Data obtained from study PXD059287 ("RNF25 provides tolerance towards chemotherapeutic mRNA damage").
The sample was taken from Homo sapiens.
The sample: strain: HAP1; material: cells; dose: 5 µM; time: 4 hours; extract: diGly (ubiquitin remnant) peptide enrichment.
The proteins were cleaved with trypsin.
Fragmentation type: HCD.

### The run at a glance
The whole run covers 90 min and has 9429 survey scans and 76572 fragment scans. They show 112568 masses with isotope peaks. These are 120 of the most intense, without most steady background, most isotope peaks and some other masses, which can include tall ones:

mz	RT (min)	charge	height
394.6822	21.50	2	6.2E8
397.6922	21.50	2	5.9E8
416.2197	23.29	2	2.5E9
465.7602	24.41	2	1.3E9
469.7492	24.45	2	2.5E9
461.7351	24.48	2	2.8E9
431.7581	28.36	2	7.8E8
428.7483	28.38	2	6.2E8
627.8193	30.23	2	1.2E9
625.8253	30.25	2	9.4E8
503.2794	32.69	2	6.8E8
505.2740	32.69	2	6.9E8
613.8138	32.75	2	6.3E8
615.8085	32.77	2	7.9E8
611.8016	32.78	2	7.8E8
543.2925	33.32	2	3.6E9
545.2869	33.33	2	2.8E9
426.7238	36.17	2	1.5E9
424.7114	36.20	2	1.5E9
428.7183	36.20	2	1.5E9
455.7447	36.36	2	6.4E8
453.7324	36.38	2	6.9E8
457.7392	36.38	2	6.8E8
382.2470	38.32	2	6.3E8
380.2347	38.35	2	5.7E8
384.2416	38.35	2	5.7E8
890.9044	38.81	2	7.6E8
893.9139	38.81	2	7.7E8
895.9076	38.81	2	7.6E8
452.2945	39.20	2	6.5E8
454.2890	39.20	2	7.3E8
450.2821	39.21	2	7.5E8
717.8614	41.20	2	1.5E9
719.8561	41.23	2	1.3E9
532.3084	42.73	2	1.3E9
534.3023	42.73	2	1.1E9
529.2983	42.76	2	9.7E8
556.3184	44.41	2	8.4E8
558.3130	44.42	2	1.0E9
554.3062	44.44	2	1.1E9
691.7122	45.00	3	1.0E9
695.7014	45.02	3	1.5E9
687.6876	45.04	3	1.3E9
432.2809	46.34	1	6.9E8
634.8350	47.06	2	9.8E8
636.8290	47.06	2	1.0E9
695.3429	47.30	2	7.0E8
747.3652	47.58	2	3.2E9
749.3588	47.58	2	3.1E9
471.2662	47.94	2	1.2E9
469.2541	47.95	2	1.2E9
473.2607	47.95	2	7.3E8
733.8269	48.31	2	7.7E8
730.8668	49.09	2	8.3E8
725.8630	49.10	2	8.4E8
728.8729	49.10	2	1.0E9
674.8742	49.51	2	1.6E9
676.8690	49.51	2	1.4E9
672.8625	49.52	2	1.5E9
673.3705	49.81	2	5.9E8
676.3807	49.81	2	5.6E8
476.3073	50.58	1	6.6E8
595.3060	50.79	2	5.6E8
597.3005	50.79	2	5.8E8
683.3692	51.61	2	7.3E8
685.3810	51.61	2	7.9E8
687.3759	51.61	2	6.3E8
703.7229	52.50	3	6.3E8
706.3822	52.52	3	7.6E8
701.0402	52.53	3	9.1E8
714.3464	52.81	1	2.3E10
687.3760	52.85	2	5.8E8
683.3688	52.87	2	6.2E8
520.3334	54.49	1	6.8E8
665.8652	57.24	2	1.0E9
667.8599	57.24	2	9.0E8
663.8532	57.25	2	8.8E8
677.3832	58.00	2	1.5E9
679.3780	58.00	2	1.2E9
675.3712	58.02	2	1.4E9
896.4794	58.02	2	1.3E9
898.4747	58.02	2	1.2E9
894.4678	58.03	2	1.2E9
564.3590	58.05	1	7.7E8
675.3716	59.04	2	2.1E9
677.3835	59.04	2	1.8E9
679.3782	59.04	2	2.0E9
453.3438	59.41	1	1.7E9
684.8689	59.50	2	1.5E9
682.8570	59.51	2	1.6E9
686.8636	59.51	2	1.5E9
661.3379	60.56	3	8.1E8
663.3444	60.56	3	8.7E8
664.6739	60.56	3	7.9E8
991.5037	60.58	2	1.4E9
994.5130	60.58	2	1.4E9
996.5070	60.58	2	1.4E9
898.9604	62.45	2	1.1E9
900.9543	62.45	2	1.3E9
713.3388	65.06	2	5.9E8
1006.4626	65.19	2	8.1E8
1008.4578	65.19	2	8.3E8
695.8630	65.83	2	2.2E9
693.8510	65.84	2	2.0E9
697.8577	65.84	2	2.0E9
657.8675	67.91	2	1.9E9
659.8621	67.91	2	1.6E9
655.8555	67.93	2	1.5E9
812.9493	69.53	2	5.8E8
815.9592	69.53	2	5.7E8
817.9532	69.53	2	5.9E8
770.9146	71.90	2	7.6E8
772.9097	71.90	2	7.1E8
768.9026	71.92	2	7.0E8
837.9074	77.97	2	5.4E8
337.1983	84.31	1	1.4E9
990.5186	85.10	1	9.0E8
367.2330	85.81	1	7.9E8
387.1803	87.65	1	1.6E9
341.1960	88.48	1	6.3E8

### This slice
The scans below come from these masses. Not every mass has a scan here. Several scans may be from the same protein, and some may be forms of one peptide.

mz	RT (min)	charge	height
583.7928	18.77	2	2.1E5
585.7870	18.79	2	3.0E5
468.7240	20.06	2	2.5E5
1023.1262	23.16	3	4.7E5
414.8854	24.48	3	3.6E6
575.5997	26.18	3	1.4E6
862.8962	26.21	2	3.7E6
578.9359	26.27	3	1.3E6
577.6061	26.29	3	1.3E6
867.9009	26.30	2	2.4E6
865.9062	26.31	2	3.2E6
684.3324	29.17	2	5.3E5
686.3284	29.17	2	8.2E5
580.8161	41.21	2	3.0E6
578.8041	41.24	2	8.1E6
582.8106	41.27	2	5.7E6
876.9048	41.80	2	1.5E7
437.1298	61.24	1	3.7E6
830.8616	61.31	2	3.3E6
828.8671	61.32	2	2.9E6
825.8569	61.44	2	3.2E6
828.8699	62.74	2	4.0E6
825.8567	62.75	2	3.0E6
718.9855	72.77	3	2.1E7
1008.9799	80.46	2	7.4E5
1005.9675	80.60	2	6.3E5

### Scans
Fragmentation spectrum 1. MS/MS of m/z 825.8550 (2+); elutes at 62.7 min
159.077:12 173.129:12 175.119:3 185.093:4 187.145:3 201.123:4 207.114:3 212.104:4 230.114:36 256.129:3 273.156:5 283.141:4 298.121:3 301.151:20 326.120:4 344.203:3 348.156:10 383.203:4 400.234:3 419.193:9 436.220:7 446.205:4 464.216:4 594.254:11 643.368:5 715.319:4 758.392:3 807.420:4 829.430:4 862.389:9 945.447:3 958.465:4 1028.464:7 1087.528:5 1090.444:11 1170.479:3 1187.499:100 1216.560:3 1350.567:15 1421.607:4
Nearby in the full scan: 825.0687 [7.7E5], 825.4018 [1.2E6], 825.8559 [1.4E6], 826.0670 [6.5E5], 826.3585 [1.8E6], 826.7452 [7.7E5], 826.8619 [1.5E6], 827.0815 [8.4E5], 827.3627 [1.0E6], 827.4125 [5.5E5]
Best candidate: TGAAYPC[+125.0477]FC[+125.0477]SPQR (very likely, 90%)
Fragment assignments:
  1187.499 y8
  230.114 b3
  301.151 b4
  1350.567 y9
  159.077 b2
  594.254 y8++
  1090.444 y7
  862.389 y6
  436.220 a5
  273.156 a4
  715.319 y5
  464.216 b5
  283.141 b4-H2O
  212.104 b3-H2O
  1421.607 y10
  383.203 y3-NH3
  326.120 int(PC[+125.0477])
  185.093 int(SP)
  446.205 b5-H2O
  175.119 y1
  1170.479 y8-NH3
  400.234 y3
  298.121 int(PC[+125.0477]-CO)

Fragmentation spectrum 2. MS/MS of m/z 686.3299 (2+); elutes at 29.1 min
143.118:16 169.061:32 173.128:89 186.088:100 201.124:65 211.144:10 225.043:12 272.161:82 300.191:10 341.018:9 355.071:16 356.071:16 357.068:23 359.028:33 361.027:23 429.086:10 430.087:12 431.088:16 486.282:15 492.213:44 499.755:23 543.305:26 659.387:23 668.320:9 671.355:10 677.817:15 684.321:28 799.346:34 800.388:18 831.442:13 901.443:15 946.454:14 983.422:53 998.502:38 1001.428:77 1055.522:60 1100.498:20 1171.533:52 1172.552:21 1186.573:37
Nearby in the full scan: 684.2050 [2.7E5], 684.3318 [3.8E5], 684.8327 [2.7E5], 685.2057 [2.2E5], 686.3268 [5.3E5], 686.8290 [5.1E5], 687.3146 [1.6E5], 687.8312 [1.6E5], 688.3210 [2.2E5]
Best candidate: GQMGPTEQGPYAK[Label:13C(6)15N(2)] (near certain, 99%)
Fragment assignments:
  186.088 b2
  1055.522 y10
  983.422 b10
  998.502 y9
  1186.573 y11
  169.061 b2-NH3
  543.305 y5
  499.755 y9++
  800.388 y7
  677.817 parent-NH3++
  486.282 y4
  901.443 y8
  671.355 y6

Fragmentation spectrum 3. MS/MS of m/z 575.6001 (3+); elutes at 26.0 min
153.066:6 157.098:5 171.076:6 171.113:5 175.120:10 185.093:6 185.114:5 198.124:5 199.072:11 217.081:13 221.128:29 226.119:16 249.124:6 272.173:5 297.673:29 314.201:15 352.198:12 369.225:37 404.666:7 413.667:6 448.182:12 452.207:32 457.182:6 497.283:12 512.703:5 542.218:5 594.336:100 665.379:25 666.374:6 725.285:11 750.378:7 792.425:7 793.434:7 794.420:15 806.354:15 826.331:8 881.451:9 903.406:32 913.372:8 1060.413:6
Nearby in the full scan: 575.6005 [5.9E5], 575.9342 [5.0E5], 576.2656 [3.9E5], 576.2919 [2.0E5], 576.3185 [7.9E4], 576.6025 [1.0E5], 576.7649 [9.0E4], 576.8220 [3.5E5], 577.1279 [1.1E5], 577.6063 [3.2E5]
Best candidate: TPGNGDGGSTSEAPQPPR (near certain, 99%)
Fragment assignments:
  594.336 y5
  369.225 y3
  297.673 y5++
  665.379 y6
  226.119 int(PQ)
  794.420 y7
  217.081 int(SE)
  352.198 y3-NH3
  497.283 y4
  725.285 b9-H2O
  199.072 int(SE-H2O)
  175.120 y1
  881.451 y8
  826.331 b10-H2O
  913.372 b11-H2O
  1060.413 b12
  185.114 y3++
  272.173 y2
  542.218 b6
  171.113 a2
  198.124 int(PQ-CO)

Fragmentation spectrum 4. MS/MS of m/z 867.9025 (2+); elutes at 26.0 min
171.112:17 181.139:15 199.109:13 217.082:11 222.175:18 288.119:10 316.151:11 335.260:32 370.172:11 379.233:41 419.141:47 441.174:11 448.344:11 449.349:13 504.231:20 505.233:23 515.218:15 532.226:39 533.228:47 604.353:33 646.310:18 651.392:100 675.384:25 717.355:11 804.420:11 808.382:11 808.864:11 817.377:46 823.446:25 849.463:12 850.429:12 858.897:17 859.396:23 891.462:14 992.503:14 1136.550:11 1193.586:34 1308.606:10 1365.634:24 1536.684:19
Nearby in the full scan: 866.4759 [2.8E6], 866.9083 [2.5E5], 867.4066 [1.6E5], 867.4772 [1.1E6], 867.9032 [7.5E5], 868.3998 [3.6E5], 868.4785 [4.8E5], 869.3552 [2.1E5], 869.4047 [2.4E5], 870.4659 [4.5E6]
Against scan 3, this peptide measures about 10.01 Da heavier. Shifted by that mass: scan 3's y3 to 379.233, y5 to 604.353, y6 to 675.384, y7 to 804.420, y8 to 891.462.
Best candidate: TPGNGDGGSTSEAPQPPR[Label:13C(6)15N(4)] (near certain, 99%)
Fragment assignments:
  817.377 y17++
  379.233 y3
  1193.586 y12
  604.353 y5
  675.384 y6
  1365.634 y14
  859.396 parent-NH3++
  1536.684 y16
  858.897 parent-H2O++
  171.112 a2
  891.462 y8
  992.503 y9
  199.109 b2
  808.382 y17-H2O++
  217.082 int(SE)
  804.420 y7
  1136.550 y11
  370.172 b4
  441.174 int(PGNGD)
  808.864 y17-NH3++
  1308.606 y13
  288.119 int(SEA)

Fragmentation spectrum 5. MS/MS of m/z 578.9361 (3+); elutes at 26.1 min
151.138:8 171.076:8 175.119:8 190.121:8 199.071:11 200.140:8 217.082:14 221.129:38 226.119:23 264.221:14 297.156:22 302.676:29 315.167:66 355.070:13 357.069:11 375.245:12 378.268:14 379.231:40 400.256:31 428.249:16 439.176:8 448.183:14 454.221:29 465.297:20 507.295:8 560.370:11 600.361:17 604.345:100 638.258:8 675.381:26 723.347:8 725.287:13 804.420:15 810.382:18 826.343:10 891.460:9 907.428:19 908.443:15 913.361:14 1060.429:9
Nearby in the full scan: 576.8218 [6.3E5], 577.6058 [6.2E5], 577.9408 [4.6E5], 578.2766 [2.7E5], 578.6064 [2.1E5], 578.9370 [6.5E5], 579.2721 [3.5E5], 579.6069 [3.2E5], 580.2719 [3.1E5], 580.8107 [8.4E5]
Same neutral mass as scan 4, in a different charge state and at about the same time. Shared peaks include that scan's y3, y5, y6, y7 and y8.
Best candidate: TPGNGDGGSTSEAPQPPR[Label:13C(6)15N(4)] (very likely, 90%)
Fragment assignments:
  604.345 y5
  379.231 y3
  302.676 y5++
  675.381 y6
  297.156 int(APQ)
  804.420 y7
  913.361 b11-H2O
  725.287 b9-H2O
  826.343 b10-H2O
  1060.429 b12
  891.460 y8
  507.295 y4
  638.258 b8-H2O
  190.121 y3++

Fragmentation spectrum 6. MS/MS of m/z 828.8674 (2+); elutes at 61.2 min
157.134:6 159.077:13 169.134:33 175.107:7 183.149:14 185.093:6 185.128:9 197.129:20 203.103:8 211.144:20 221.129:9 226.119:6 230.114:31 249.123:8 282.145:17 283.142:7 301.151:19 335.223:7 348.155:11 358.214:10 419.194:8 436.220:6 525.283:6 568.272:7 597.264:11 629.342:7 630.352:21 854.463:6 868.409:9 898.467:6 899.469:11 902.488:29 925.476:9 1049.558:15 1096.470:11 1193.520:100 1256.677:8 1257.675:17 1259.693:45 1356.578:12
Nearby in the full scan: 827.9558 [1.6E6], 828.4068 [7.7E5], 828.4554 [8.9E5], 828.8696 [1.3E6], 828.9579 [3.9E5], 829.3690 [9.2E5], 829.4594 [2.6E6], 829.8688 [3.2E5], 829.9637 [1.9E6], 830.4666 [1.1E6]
Against scan 1, the neutral mass is about 6.02 Da heavier. Recurring here: that scan's b2, b3 and b4. Shifted by that mass, divided by the ion's charge: scan 1's y6 to 868.409, y7 to 1096.470, y8 to 1193.520, y8++ to 597.264, y9 to 1356.578.
Best candidate: TGAAYPC[+125.0477]FC[+125.0477]SPQR[+6.0201] (very likely, 90%)
Fragment assignments:
  1193.520 y8
  230.114 b3
  301.151 b4
  159.077 b2
  1356.578 y9
  597.264 y8++
  1096.470 y7
  868.409 y6
  283.142 b4-H2O

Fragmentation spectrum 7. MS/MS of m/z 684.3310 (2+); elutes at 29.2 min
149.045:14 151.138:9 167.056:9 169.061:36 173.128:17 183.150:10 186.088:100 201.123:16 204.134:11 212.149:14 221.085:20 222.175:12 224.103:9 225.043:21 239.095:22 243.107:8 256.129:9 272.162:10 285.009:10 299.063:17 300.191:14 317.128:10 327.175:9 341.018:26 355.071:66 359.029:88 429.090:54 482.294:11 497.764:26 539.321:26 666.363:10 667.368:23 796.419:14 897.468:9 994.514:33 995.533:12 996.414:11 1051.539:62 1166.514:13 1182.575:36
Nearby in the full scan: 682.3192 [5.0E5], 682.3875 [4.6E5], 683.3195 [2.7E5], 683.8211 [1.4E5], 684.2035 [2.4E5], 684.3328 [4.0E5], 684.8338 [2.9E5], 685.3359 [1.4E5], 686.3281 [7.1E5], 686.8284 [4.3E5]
Compared with scan 2, this peptide measures about 4.00 Da lighter. The peaks in common include scan 2's b2. Moved by the same mass, divided by the ion's charge: scan 2's y4 to 482.294, y6 to 667.368, y9 to 994.514, y9++ to 497.764, y10 to 1051.539.
Best candidate: GQMGPTEQGPYAK[Label:2H(4)] (near certain, 99%)
Fragment assignments:
  186.088 b2
  1051.539 y10
  1182.575 y11
  169.061 b2-NH3
  994.514 y9
  539.321 y5
  497.764 y9++
  667.368 y6
  796.419 y7
  222.175 y2
  482.294 y4
  317.128 b3
  897.468 y8
  151.138 y1
  256.129 int(GPT)

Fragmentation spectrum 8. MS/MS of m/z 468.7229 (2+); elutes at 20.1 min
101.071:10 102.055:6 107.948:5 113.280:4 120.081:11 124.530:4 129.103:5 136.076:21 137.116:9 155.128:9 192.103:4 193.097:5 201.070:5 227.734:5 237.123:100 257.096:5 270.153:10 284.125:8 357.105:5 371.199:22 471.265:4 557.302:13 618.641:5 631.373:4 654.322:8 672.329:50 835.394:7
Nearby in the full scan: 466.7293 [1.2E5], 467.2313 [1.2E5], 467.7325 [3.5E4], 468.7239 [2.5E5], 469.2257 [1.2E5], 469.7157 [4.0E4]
Best candidate: TYDSVTDK[Label:13C(6)15N(2)] (near certain, 99%)
Fragment assignments:
  237.123 a2
  672.329 y6
  371.199 y3
  136.076 Y immonium
  557.302 y5
  270.153 y2
  155.128 y1
  137.116 y1-H2O
  654.322 y6-H2O
  835.394 y7

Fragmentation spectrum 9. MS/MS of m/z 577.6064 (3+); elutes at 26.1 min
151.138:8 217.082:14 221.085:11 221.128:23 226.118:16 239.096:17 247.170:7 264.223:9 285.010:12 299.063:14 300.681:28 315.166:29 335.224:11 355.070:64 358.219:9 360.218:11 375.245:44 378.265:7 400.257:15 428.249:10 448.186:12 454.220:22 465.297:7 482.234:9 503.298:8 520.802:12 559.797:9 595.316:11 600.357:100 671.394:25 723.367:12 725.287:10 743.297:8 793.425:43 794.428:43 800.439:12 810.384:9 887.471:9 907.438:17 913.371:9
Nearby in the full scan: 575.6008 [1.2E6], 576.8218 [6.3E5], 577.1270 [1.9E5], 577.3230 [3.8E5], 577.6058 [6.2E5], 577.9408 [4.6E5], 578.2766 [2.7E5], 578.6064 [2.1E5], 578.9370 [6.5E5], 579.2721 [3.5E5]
Compared with scan 3, this peptide measures about 6.02 Da heavier. Shifted by that mass, divided by the ion's charge: that scan's y3 to 375.245, y5 to 600.357, y5++ to 300.681, y6 to 671.394, y7 to 800.439.
Best candidate: TPGNGDGGSTSEAPQPPR[Label:13C(6)] (very likely, 90%)
Fragment assignments:
  600.357 y5
  375.245 y3
  300.681 y5++
  671.394 y6
  800.439 y7
  725.287 b9-H2O
  358.219 y3-NH3
  913.371 b11-H2O
  887.471 y8
  743.297 b9

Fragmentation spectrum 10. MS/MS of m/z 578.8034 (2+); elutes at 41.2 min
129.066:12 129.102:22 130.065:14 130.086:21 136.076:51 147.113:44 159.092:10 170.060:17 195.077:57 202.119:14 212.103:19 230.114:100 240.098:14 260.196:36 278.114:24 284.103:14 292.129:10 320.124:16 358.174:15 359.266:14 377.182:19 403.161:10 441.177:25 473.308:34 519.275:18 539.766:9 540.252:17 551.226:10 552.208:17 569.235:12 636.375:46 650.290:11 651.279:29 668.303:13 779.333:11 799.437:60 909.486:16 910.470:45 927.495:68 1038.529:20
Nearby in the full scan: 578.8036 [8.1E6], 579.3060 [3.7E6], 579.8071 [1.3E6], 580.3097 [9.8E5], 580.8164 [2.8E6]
Best candidate: TQQYYNVLK (near certain, 99%)
Fragment assignments:
  230.114 b2
  927.495 y7
  799.437 y6
  136.076 Y immonium
  636.375 y5
  910.470 y7-NH3
  147.113 y1
  260.196 y2
  473.308 y4
  441.177 int(YYN)
  278.114 int(YN)
  129.102 y1-H2O
  130.086 y1-NH3
  1038.529 y8-NH3
  377.182 int(YNV)
  212.103 b2-H2O
  358.174 b3
  359.266 y3
  202.119 a2
  569.235 int(QYYN)
  292.129 int(QY)

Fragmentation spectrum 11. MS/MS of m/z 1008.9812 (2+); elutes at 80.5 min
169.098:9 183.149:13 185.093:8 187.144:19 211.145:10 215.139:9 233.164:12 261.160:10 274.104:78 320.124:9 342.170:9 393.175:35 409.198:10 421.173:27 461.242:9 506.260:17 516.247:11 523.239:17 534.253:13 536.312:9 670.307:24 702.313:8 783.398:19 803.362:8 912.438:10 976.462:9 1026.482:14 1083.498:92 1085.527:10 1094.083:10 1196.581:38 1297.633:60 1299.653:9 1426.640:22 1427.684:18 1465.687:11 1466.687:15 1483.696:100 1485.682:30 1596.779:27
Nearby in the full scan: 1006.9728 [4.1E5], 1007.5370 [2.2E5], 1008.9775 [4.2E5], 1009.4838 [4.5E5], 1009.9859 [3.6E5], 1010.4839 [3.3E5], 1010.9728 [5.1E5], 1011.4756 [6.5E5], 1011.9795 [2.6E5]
Best candidate: TGDFLGETIGNELFNC[+125.0477]R[+6.0201] (very likely, 90%)
Fragment assignments:
  1483.696 y12
  1083.498 y8
  274.104 b3
  1297.633 y10
  1196.581 y9
  393.175 a4
  1596.779 y13
  421.173 b4
  670.307 y4
  187.144 int(TI-CO)
  783.398 y5
  523.239 y3
  506.260 a5
  1466.687 y12-H2O isotope
  1026.482 y7
  534.253 b5
  233.164 int(FL-CO)
  516.247 b5-H2O
  1465.687 y12-H2O
  409.198 y2
  261.160 int(FL)
  912.438 y6
  320.124 int(GDF)
  215.139 int(TI)
  702.313 b7-H2O
  803.362 b8-H2O

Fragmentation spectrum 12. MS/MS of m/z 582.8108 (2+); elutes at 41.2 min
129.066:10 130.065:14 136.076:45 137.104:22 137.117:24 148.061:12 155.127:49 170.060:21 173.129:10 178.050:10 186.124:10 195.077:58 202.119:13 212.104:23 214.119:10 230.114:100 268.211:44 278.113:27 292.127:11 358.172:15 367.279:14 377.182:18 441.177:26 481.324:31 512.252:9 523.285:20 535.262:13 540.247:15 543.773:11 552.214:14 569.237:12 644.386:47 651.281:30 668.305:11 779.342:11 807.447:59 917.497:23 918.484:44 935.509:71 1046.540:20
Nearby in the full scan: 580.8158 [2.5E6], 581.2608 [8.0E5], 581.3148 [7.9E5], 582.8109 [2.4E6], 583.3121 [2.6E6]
Compared with scan 10, the neutral mass is about 8.01 Da heavier. Recurring here: scan 10's b2 and b3. Shifted by that mass: scan 10's y1 to 155.127, y2 to 268.211, y3 to 367.279, y4 to 481.324, y5 to 644.386.
Best candidate: TQQYYNVLK[Label:13C(6)15N(2)] (near certain, 99%)
Fragment assignments:
  230.114 b2
  935.509 y7
  807.447 y6
  155.127 y1
  644.386 y5
  136.076 Y immonium
  918.484 y7-NH3
  268.211 y2
  481.324 y4
  278.113 int(YN)
  441.177 int(YYN)
  137.117 y1-H2O
  212.104 b2-H2O
  1046.540 y8-NH3
  377.182 int(YNV)
  540.247 int(YYNV)
  358.172 b3
  367.279 y3
  202.119 a2
  569.237 int(QYYN)
  292.127 int(QY)
  186.124 int(NV-CO)
  214.119 int(NV)

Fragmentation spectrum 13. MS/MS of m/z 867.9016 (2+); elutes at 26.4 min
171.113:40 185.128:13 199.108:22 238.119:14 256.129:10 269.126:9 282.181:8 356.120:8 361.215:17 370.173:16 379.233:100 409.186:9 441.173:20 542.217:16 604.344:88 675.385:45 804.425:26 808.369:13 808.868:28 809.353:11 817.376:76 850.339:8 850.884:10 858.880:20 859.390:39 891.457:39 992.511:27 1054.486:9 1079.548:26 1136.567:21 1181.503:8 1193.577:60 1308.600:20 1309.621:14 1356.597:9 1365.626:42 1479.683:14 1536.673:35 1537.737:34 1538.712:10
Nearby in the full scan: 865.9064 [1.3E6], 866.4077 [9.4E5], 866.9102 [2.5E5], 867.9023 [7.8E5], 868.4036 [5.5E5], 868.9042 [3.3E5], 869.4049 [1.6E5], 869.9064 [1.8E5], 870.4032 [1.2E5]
Same precursor as scan 4 and at about the same time. Recurring here: that scan's y8, y9, y11, y12, y13, y14, y16 and y17++.
Best candidate: TPGNGDGGSTSEAPQPPR[Label:13C(6)15N(4)] (near certain, 99%)
Fragment assignments:
  379.233 y3
  604.344 y5
  817.376 y17++
  1193.577 y12
  675.385 y6
  1365.626 y14
  171.113 a2
  859.390 parent-NH3++
  891.457 y8
  1536.673 y16
  808.868 y17-NH3++
  992.511 y9
  1079.548 y10
  804.425 y7
  199.108 b2
  1136.567 y11
  441.173 int(PGNGD)
  1308.600 y13
  542.217 b6
  370.173 b4
  238.119 b3-H2O
  1479.683 y15
  808.369 y17-H2O++
  185.128 y1
  256.129 b3
  269.126 int(PGN)
  409.186 b5-H2O
  282.181 y2

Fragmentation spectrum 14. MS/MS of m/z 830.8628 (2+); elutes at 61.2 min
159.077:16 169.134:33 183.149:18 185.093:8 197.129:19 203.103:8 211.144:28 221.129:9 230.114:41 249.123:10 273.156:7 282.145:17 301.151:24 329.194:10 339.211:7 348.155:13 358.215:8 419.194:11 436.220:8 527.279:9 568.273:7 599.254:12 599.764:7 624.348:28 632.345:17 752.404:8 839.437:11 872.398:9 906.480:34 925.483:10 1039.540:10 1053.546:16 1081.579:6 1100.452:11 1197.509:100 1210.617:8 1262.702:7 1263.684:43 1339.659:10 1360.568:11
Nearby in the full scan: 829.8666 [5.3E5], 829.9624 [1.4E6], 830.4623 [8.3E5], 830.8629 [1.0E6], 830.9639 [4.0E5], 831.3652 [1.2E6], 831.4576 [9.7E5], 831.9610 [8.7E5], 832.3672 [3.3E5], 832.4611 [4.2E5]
Against scan 1, the neutral mass is about 10.02 Da heavier. Shared peaks include scan 1's b2, b3 and b4. Shifted by that mass, divided by the ion's charge: that scan's y6 to 872.398, y7 to 1100.452, y8 to 1197.509, y8++ to 599.254, y9 to 1360.568.
Best candidate: TGAAYPC[+125.0477]FC[+125.0477]SPQR[+10.0083] (very likely, 90%)
Fragment assignments:
  1197.509 y8
  230.114 b3
  301.151 b4
  159.077 b2
  599.254 y8++
  1100.452 y7
  1360.568 y9
  872.398 y6
  273.156 a4

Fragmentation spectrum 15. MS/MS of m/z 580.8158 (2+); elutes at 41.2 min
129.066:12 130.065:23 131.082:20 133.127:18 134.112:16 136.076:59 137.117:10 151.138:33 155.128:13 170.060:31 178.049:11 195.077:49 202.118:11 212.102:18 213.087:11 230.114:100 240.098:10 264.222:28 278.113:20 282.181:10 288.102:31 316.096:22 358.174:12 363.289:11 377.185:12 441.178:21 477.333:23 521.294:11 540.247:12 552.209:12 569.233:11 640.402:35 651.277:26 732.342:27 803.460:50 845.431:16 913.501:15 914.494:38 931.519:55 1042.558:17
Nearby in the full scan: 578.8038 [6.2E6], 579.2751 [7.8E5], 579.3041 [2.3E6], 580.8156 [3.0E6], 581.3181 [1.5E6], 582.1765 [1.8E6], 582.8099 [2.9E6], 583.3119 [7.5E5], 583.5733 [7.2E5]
Against scan 10, the neutral mass is about 4.02 Da heavier. The peaks in common include scan 10's b2 and b3. Moved by the same mass: scan 10's y1 to 151.138, y2 to 264.222, y3 to 363.289, y4 to 477.333, y5 to 640.402.
Best candidate: TQQYYNVLK[Label:2H(4)] (near certain, 99%)
Fragment assignments:
  230.114 b2
  136.076 Y immonium
  931.519 y7
  803.460 y6
  914.494 y7-NH3
  640.402 y5
  151.138 y1
  264.222 y2
  477.333 y4
  441.178 int(YYN)
  278.113 int(YN)
  133.127 y1-H2O
  212.102 b2-H2O
  1042.558 y8-NH3
  134.112 y1-NH3
  540.247 int(YYNV)
  377.185 int(YNV)
  358.174 b3
  202.118 a2
  363.289 y3
  213.087 b2-NH3
  569.233 int(QYYN)

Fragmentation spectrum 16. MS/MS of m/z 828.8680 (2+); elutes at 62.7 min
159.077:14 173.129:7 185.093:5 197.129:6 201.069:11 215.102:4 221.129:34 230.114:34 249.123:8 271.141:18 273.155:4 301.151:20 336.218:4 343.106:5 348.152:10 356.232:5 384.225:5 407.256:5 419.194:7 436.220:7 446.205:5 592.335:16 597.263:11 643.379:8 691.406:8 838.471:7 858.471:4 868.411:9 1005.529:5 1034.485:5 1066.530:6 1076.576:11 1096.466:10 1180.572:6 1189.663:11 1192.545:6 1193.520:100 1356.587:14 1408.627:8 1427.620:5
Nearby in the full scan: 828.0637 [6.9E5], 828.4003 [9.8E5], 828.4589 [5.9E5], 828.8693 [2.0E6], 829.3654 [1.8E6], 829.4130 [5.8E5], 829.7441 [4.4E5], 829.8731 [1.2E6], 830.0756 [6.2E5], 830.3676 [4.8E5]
Same precursor as scan 6. The peaks in common include scan 6's b2, b3, b4, y6, y7, y8, y8++ and y9.
Best candidate: TGAAYPC[+125.0477]FC[+125.0477]SPQR[+6.0201] (very likely, 90%)
Fragment assignments:
  1193.520 y8
  230.114 b3
  301.151 b4
  159.077 b2
  1356.587 y9
  597.263 y8++
  1096.466 y7
  868.411 y6
  446.205 b5-H2O
  1427.620 y10
  185.093 int(SP)
  273.155 a4

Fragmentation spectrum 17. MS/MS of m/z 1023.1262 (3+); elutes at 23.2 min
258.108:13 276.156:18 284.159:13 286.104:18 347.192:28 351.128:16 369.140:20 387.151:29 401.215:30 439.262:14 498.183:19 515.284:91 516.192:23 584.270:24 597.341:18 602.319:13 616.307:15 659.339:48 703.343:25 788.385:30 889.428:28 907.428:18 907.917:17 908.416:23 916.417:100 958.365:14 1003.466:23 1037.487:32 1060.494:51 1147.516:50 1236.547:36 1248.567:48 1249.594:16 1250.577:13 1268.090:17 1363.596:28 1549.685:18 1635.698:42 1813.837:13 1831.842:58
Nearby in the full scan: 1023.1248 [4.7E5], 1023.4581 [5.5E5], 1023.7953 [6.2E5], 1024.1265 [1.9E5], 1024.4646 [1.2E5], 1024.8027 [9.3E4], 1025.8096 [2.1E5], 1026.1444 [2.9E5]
Best candidate: ESSTESSQSAK[GG]PVSGQDTSGNTEGSPAAEK (near certain, 99%)
Fragment assignments:
  916.417 y19++
  515.284 y5
  1831.842 y19
  1060.494 y11
  1147.516 y12
  1248.567 y13
  659.339 y7
  1635.698 y17
  1236.547 b11
  1037.487 y20++
  788.385 y8
  401.215 int(SAK[GG])
  387.151 b4-H2O
  347.192 y3
  889.428 y9
  1363.596 y14
  584.270 int(PVSGQD)
  1003.466 y10
  908.416 y19-NH3++ isotope
  516.192 b5-H2O
  286.104 b3-H2O
  276.156 y2
  907.428 y19-H2O++
  907.917 y19-NH3++
  602.319 y6
  1813.837 y19-H2O
  284.159 int(PVS)

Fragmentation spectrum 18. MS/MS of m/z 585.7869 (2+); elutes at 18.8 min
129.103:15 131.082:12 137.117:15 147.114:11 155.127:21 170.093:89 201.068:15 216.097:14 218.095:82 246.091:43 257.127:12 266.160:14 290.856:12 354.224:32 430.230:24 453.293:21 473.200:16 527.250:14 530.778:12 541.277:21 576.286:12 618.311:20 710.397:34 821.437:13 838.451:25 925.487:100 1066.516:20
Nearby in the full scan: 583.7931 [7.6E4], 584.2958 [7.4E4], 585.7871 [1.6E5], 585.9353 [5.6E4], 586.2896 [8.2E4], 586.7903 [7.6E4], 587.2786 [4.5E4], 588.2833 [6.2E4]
Best candidate: NMSQEQVAQK[Label:13C(6)15N(2)] (near certain, 99%)
Fragment assignments:
  925.487 y8
  218.095 a2
  246.091 b2
  710.397 y6
  354.224 y3
  838.451 y7
  155.127 y1
  453.293 y4
  473.200 int(SQEQ)
  137.117 y1-H2O
  216.097 int(SQ)
  266.160 y2-NH3
  821.437 y7-NH3

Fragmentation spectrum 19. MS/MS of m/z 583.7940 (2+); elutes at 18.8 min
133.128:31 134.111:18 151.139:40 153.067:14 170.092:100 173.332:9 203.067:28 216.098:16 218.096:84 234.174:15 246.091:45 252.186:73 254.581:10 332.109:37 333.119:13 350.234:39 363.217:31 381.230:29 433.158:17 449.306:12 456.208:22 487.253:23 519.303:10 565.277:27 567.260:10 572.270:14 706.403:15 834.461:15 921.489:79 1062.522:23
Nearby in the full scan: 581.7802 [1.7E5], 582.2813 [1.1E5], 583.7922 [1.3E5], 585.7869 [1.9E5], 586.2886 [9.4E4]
Relative to scan 18, the neutral mass is about 3.99 Da lighter. Recurring here: scan 18's b2. Shifted by that mass: that scan's y1 to 151.139, y3 to 350.234, y4 to 449.306, y6 to 706.403, y7 to 834.461.
Best candidate: NMSQEQVAQK[Label:2H(4)] (near certain, 99%)
Fragment assignments:
  218.096 a2
  921.489 y8
  246.091 b2
  151.139 y1
  350.234 y3
  133.128 y1-H2O
  134.111 y1-NH3
  216.098 int(SQ)
  834.461 y7
  706.403 y6
  333.119 b3
  449.306 y4

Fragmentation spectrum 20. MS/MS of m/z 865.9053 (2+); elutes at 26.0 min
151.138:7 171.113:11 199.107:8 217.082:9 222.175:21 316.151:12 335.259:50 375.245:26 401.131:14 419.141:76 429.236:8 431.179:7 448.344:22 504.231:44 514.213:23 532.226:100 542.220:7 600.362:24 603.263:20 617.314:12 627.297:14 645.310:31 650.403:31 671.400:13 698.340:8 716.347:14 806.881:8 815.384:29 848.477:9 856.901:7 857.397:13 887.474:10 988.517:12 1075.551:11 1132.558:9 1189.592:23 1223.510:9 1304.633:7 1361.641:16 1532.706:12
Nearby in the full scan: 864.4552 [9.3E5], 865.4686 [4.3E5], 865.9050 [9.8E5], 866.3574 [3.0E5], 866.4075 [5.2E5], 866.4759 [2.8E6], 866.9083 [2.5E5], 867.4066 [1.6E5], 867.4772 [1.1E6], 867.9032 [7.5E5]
Same neutral mass as scan 9, in a different charge state and at about the same time. The peaks in common include that scan's y3, y5, y6 and y8.
Best candidate: TPGNGDGGSTSEAPQPPR[Label:13C(6)] (near certain, 99%)
Fragment assignments:
  815.384 y17++
  375.245 y3
  600.362 y5
  1189.592 y12
  1361.641 y14
  857.397 parent-NH3++
  671.400 y6
  1532.706 y16
  988.517 y9
  1075.551 y10
  171.113 a2
  887.474 y8
  1132.558 y11
  806.881 y17-NH3++
  199.107 b2
  856.901 parent-H2O++
  542.220 b6
  1304.633 y13

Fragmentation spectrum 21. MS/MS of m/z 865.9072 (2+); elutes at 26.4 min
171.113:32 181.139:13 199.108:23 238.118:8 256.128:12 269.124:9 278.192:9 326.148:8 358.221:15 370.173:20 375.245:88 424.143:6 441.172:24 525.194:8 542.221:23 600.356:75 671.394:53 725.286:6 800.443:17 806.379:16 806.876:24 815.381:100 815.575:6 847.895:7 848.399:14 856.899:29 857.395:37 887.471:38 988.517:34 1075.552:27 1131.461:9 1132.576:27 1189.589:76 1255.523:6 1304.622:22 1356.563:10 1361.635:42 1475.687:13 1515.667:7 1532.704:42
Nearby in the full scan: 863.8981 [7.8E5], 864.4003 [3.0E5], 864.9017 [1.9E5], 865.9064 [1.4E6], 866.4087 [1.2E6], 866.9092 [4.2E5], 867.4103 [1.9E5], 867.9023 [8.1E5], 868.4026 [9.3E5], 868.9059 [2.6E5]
The same neutral mass as scan 9, in a different charge state and at about the same time. Shared peaks include that scan's y3, y5, y6, y7 and y8.
Best candidate: TPGNGDGGSTSEAPQPPR[Label:13C(6)] (near certain, 99%)
Fragment assignments:
  815.381 y17++
  375.245 y3
  1189.589 y12
  600.356 y5
  671.394 y6
  1361.635 y14
  1532.704 y16
  887.471 y8
  857.395 parent-NH3++
  988.517 y9
  171.113 a2
  856.899 parent-H2O++
  1132.576 y11
  1075.552 y10
  441.172 int(PGNGD)
  806.876 y17-NH3++
  542.221 b6
  199.108 b2
  1304.622 y13
  370.173 b4
  800.443 y7
  806.379 y17-H2O++
  358.221 y3-NH3
  1475.687 y15
  181.139 y1
  256.128 b3
  1356.563 b15
  269.124 int(PGN)
  278.192 y2
  1131.461 b13
  525.194 b6-NH3
  238.118 b3-H2O
  326.148 int(PGNG)
  1515.667 y16-NH3
  725.286 b9-H2O

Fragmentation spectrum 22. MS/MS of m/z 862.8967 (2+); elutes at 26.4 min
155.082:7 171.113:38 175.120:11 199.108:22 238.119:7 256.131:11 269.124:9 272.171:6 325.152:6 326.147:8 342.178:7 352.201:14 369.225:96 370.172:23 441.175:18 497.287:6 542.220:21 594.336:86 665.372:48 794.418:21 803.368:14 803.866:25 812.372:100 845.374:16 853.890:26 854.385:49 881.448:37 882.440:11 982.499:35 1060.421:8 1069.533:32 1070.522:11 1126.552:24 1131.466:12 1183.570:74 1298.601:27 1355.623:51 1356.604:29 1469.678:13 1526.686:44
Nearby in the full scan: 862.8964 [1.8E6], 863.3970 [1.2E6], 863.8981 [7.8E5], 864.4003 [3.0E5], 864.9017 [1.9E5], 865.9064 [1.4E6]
Same neutral mass as scan 3, in a different charge state and at about the same time. Recurring here: scan 3's y1, y2, y3, y4, y5, y6, y7 and y8.
Best candidate: TPGNGDGGSTSEAPQPPR (near certain, 99%)
Fragment assignments:
  812.372 y17++
  369.225 y3
  594.336 y5
  1183.570 y12
  1355.623 y14
  854.385 parent-NH3++
  665.372 y6
  1526.686 y16
  171.113 a2
  881.448 y8
  982.499 y9
  1069.533 y10
  1298.601 y13
  853.890 parent-H2O++
  803.866 y17-NH3++
  1126.552 y11
  370.172 b4
  199.108 b2
  794.418 y7
  542.220 b6
  441.175 int(PGNGD)
  352.201 y3-NH3
  803.368 y17-H2O++
  1469.678 y15
  1131.466 b13
  175.120 y1
  256.131 b3
  269.124 int(PGN)
  1060.421 b12
  326.147 int(PGNG)
  342.178 a4
  238.119 b3-H2O
  155.082 int(PG)
  272.171 y2
  497.287 y4

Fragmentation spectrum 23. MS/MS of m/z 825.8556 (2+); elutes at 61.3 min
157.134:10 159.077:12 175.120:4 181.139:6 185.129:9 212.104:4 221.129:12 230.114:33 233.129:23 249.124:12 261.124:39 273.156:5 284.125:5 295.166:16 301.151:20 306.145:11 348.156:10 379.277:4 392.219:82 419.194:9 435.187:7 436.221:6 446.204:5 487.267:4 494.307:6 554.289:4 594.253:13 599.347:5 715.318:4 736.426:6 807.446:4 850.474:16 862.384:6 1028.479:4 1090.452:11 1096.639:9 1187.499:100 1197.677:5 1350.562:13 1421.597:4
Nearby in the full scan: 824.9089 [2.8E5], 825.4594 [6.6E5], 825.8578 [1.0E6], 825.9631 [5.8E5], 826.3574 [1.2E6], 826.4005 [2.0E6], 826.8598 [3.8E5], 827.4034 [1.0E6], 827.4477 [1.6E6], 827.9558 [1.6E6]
Same precursor as scan 1. Shared peaks include that scan's y1, y5, y6, y7, y8, y8++, y9 and y10.
Best candidate: TGAAYPC[+125.0477]FC[+125.0477]SPQR (very likely, 90%)
Fragment assignments:
  1187.499 y8
  261.124 int(YP)
  230.114 b3
  233.129 int(YP-CO)
  301.151 b4
  594.253 y8++
  1350.562 y9
  159.077 b2
  1090.452 y7
  306.145 int(AAY)
  862.384 y6
  273.156 a4
  446.204 b5-H2O
  715.318 y5
  212.104 b3-H2O
  175.120 y1
  1421.597 y10
  487.267 y4

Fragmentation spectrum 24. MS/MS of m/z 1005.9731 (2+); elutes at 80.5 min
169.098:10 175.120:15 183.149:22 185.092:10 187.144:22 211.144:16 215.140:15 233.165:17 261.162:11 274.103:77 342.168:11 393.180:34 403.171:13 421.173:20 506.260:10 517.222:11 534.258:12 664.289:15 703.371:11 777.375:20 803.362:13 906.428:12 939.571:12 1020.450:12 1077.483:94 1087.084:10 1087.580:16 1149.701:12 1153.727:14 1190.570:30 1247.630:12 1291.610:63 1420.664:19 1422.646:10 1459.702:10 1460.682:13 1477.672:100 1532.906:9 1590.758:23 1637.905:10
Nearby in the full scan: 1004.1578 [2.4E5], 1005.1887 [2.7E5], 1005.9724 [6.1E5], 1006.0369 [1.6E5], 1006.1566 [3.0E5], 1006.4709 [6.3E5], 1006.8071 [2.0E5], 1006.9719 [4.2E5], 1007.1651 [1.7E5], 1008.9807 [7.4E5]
Compared with scan 11, this peptide measures about 6.02 Da lighter. Shared peaks include scan 11's b3, b4 and b5. Shifted by that mass: scan 11's y2 to 403.171, y3 to 517.222, y4 to 664.289, y5 to 777.375, y6 to 906.428.
Best candidate: TGDFLGETIGNELFNC[+125.0477]R (very likely, 90%)
Fragment assignments:
  1477.672 y12
  1077.483 y8
  274.103 b3
  1291.610 y10
  393.180 a4
  1190.570 y9
  1590.758 y13
  187.144 int(TI-CO)
  421.173 b4
  777.375 y5
  1420.664 y11
  233.165 int(FL-CO)
  664.289 y4
  215.140 int(TI)
  175.120 y1
  403.171 y2
  803.362 b8-H2O
  534.258 b5
  906.428 y6
  1020.450 y7
  517.222 y3
  261.162 int(FL)
  506.260 a5

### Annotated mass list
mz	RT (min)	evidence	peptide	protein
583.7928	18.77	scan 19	NMSQEQVAQK[Label:2H(4)]	EARS2
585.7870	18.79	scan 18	NMSQEQVAQK[Label:13C(6)15N(2)]	EARS2
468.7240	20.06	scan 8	TYDSVTDK[Label:13C(6)15N(2)]	USP34
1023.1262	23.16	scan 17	ESSTESSQSAK[GG]PVSGQDTSGNTEGSPAAEK	CLCC1
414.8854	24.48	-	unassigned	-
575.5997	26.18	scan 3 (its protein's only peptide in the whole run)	TPGNGDGGSTSEAPQPPR	MORF4L2 (rests on one peptide)
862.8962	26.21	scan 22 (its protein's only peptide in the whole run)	TPGNGDGGSTSEAPQPPR	MORF4L2 (rests on one peptide)
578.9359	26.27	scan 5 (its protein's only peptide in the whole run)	TPGNGDGGSTSEAPQPPR[Label:13C(6)15N(4)]	MORF4L2 (rests on one peptide)
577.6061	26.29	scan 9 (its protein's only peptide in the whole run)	TPGNGDGGSTSEAPQPPR[Label:13C(6)]	MORF4L2 (rests on one peptide)
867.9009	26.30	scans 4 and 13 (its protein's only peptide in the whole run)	TPGNGDGGSTSEAPQPPR[Label:13C(6)15N(4)]	MORF4L2 (rests on one peptide)
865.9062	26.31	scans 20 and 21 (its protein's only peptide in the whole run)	TPGNGDGGSTSEAPQPPR[Label:13C(6)]	MORF4L2 (rests on one peptide)
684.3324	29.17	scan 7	GQMGPTEQGPYAK[Label:2H(4)]	CLCC1
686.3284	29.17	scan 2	GQMGPTEQGPYAK[Label:13C(6)15N(2)]	CLCC1
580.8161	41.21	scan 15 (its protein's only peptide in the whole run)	TQQYYNVLK[Label:2H(4)]	ACSF2 (rests on one peptide)
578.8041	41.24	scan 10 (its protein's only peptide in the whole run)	TQQYYNVLK	ACSF2 (rests on one peptide)
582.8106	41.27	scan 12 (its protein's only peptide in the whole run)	TQQYYNVLK[Label:13C(6)15N(2)]	ACSF2 (rests on one peptide)
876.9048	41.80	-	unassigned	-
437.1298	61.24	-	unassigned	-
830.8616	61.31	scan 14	TGAAYPC[+125.0477]FC[+125.0477]SPQR[+10.0083]	EARS2
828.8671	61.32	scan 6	TGAAYPC[+125.0477]FC[+125.0477]SPQR[+6.0201]	EARS2
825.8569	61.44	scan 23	TGAAYPC[+125.0477]FC[+125.0477]SPQR	EARS2
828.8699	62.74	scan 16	TGAAYPC[+125.0477]FC[+125.0477]SPQR[+6.0201]	EARS2
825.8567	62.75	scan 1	TGAAYPC[+125.0477]FC[+125.0477]SPQR	EARS2
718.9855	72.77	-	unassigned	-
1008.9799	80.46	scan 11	TGDFLGETIGNELFNC[+125.0477]R[+6.0201]	USP34
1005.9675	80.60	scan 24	TGDFLGETIGNELFNC[+125.0477]R	USP34

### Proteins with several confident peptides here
- Scans 1, 6, 14, 16, 18, 19 and 23: 2 peptides of Nondiscriminating glutamyl-tRNA synthetase EARS2, mitochondrial (EARS2, Q5JPH6). These scans cover residues 134-146 and 169-178 of its 523 residues.
- Scans 2, 7 and 17: 2 peptides of Chloride channel CLIC-like protein 1 (CLCC1, Q96S66). These scans cover residues 402-414 and 485-514 of its 551 residues.
- Scans 8, 11 and 24: 2 peptides of Ubiquitin carboxyl-terminal hydrolase 34 (USP34, Q70CQ2). These scans cover residues 726-742 and 2212-2219 of its 3546 residues.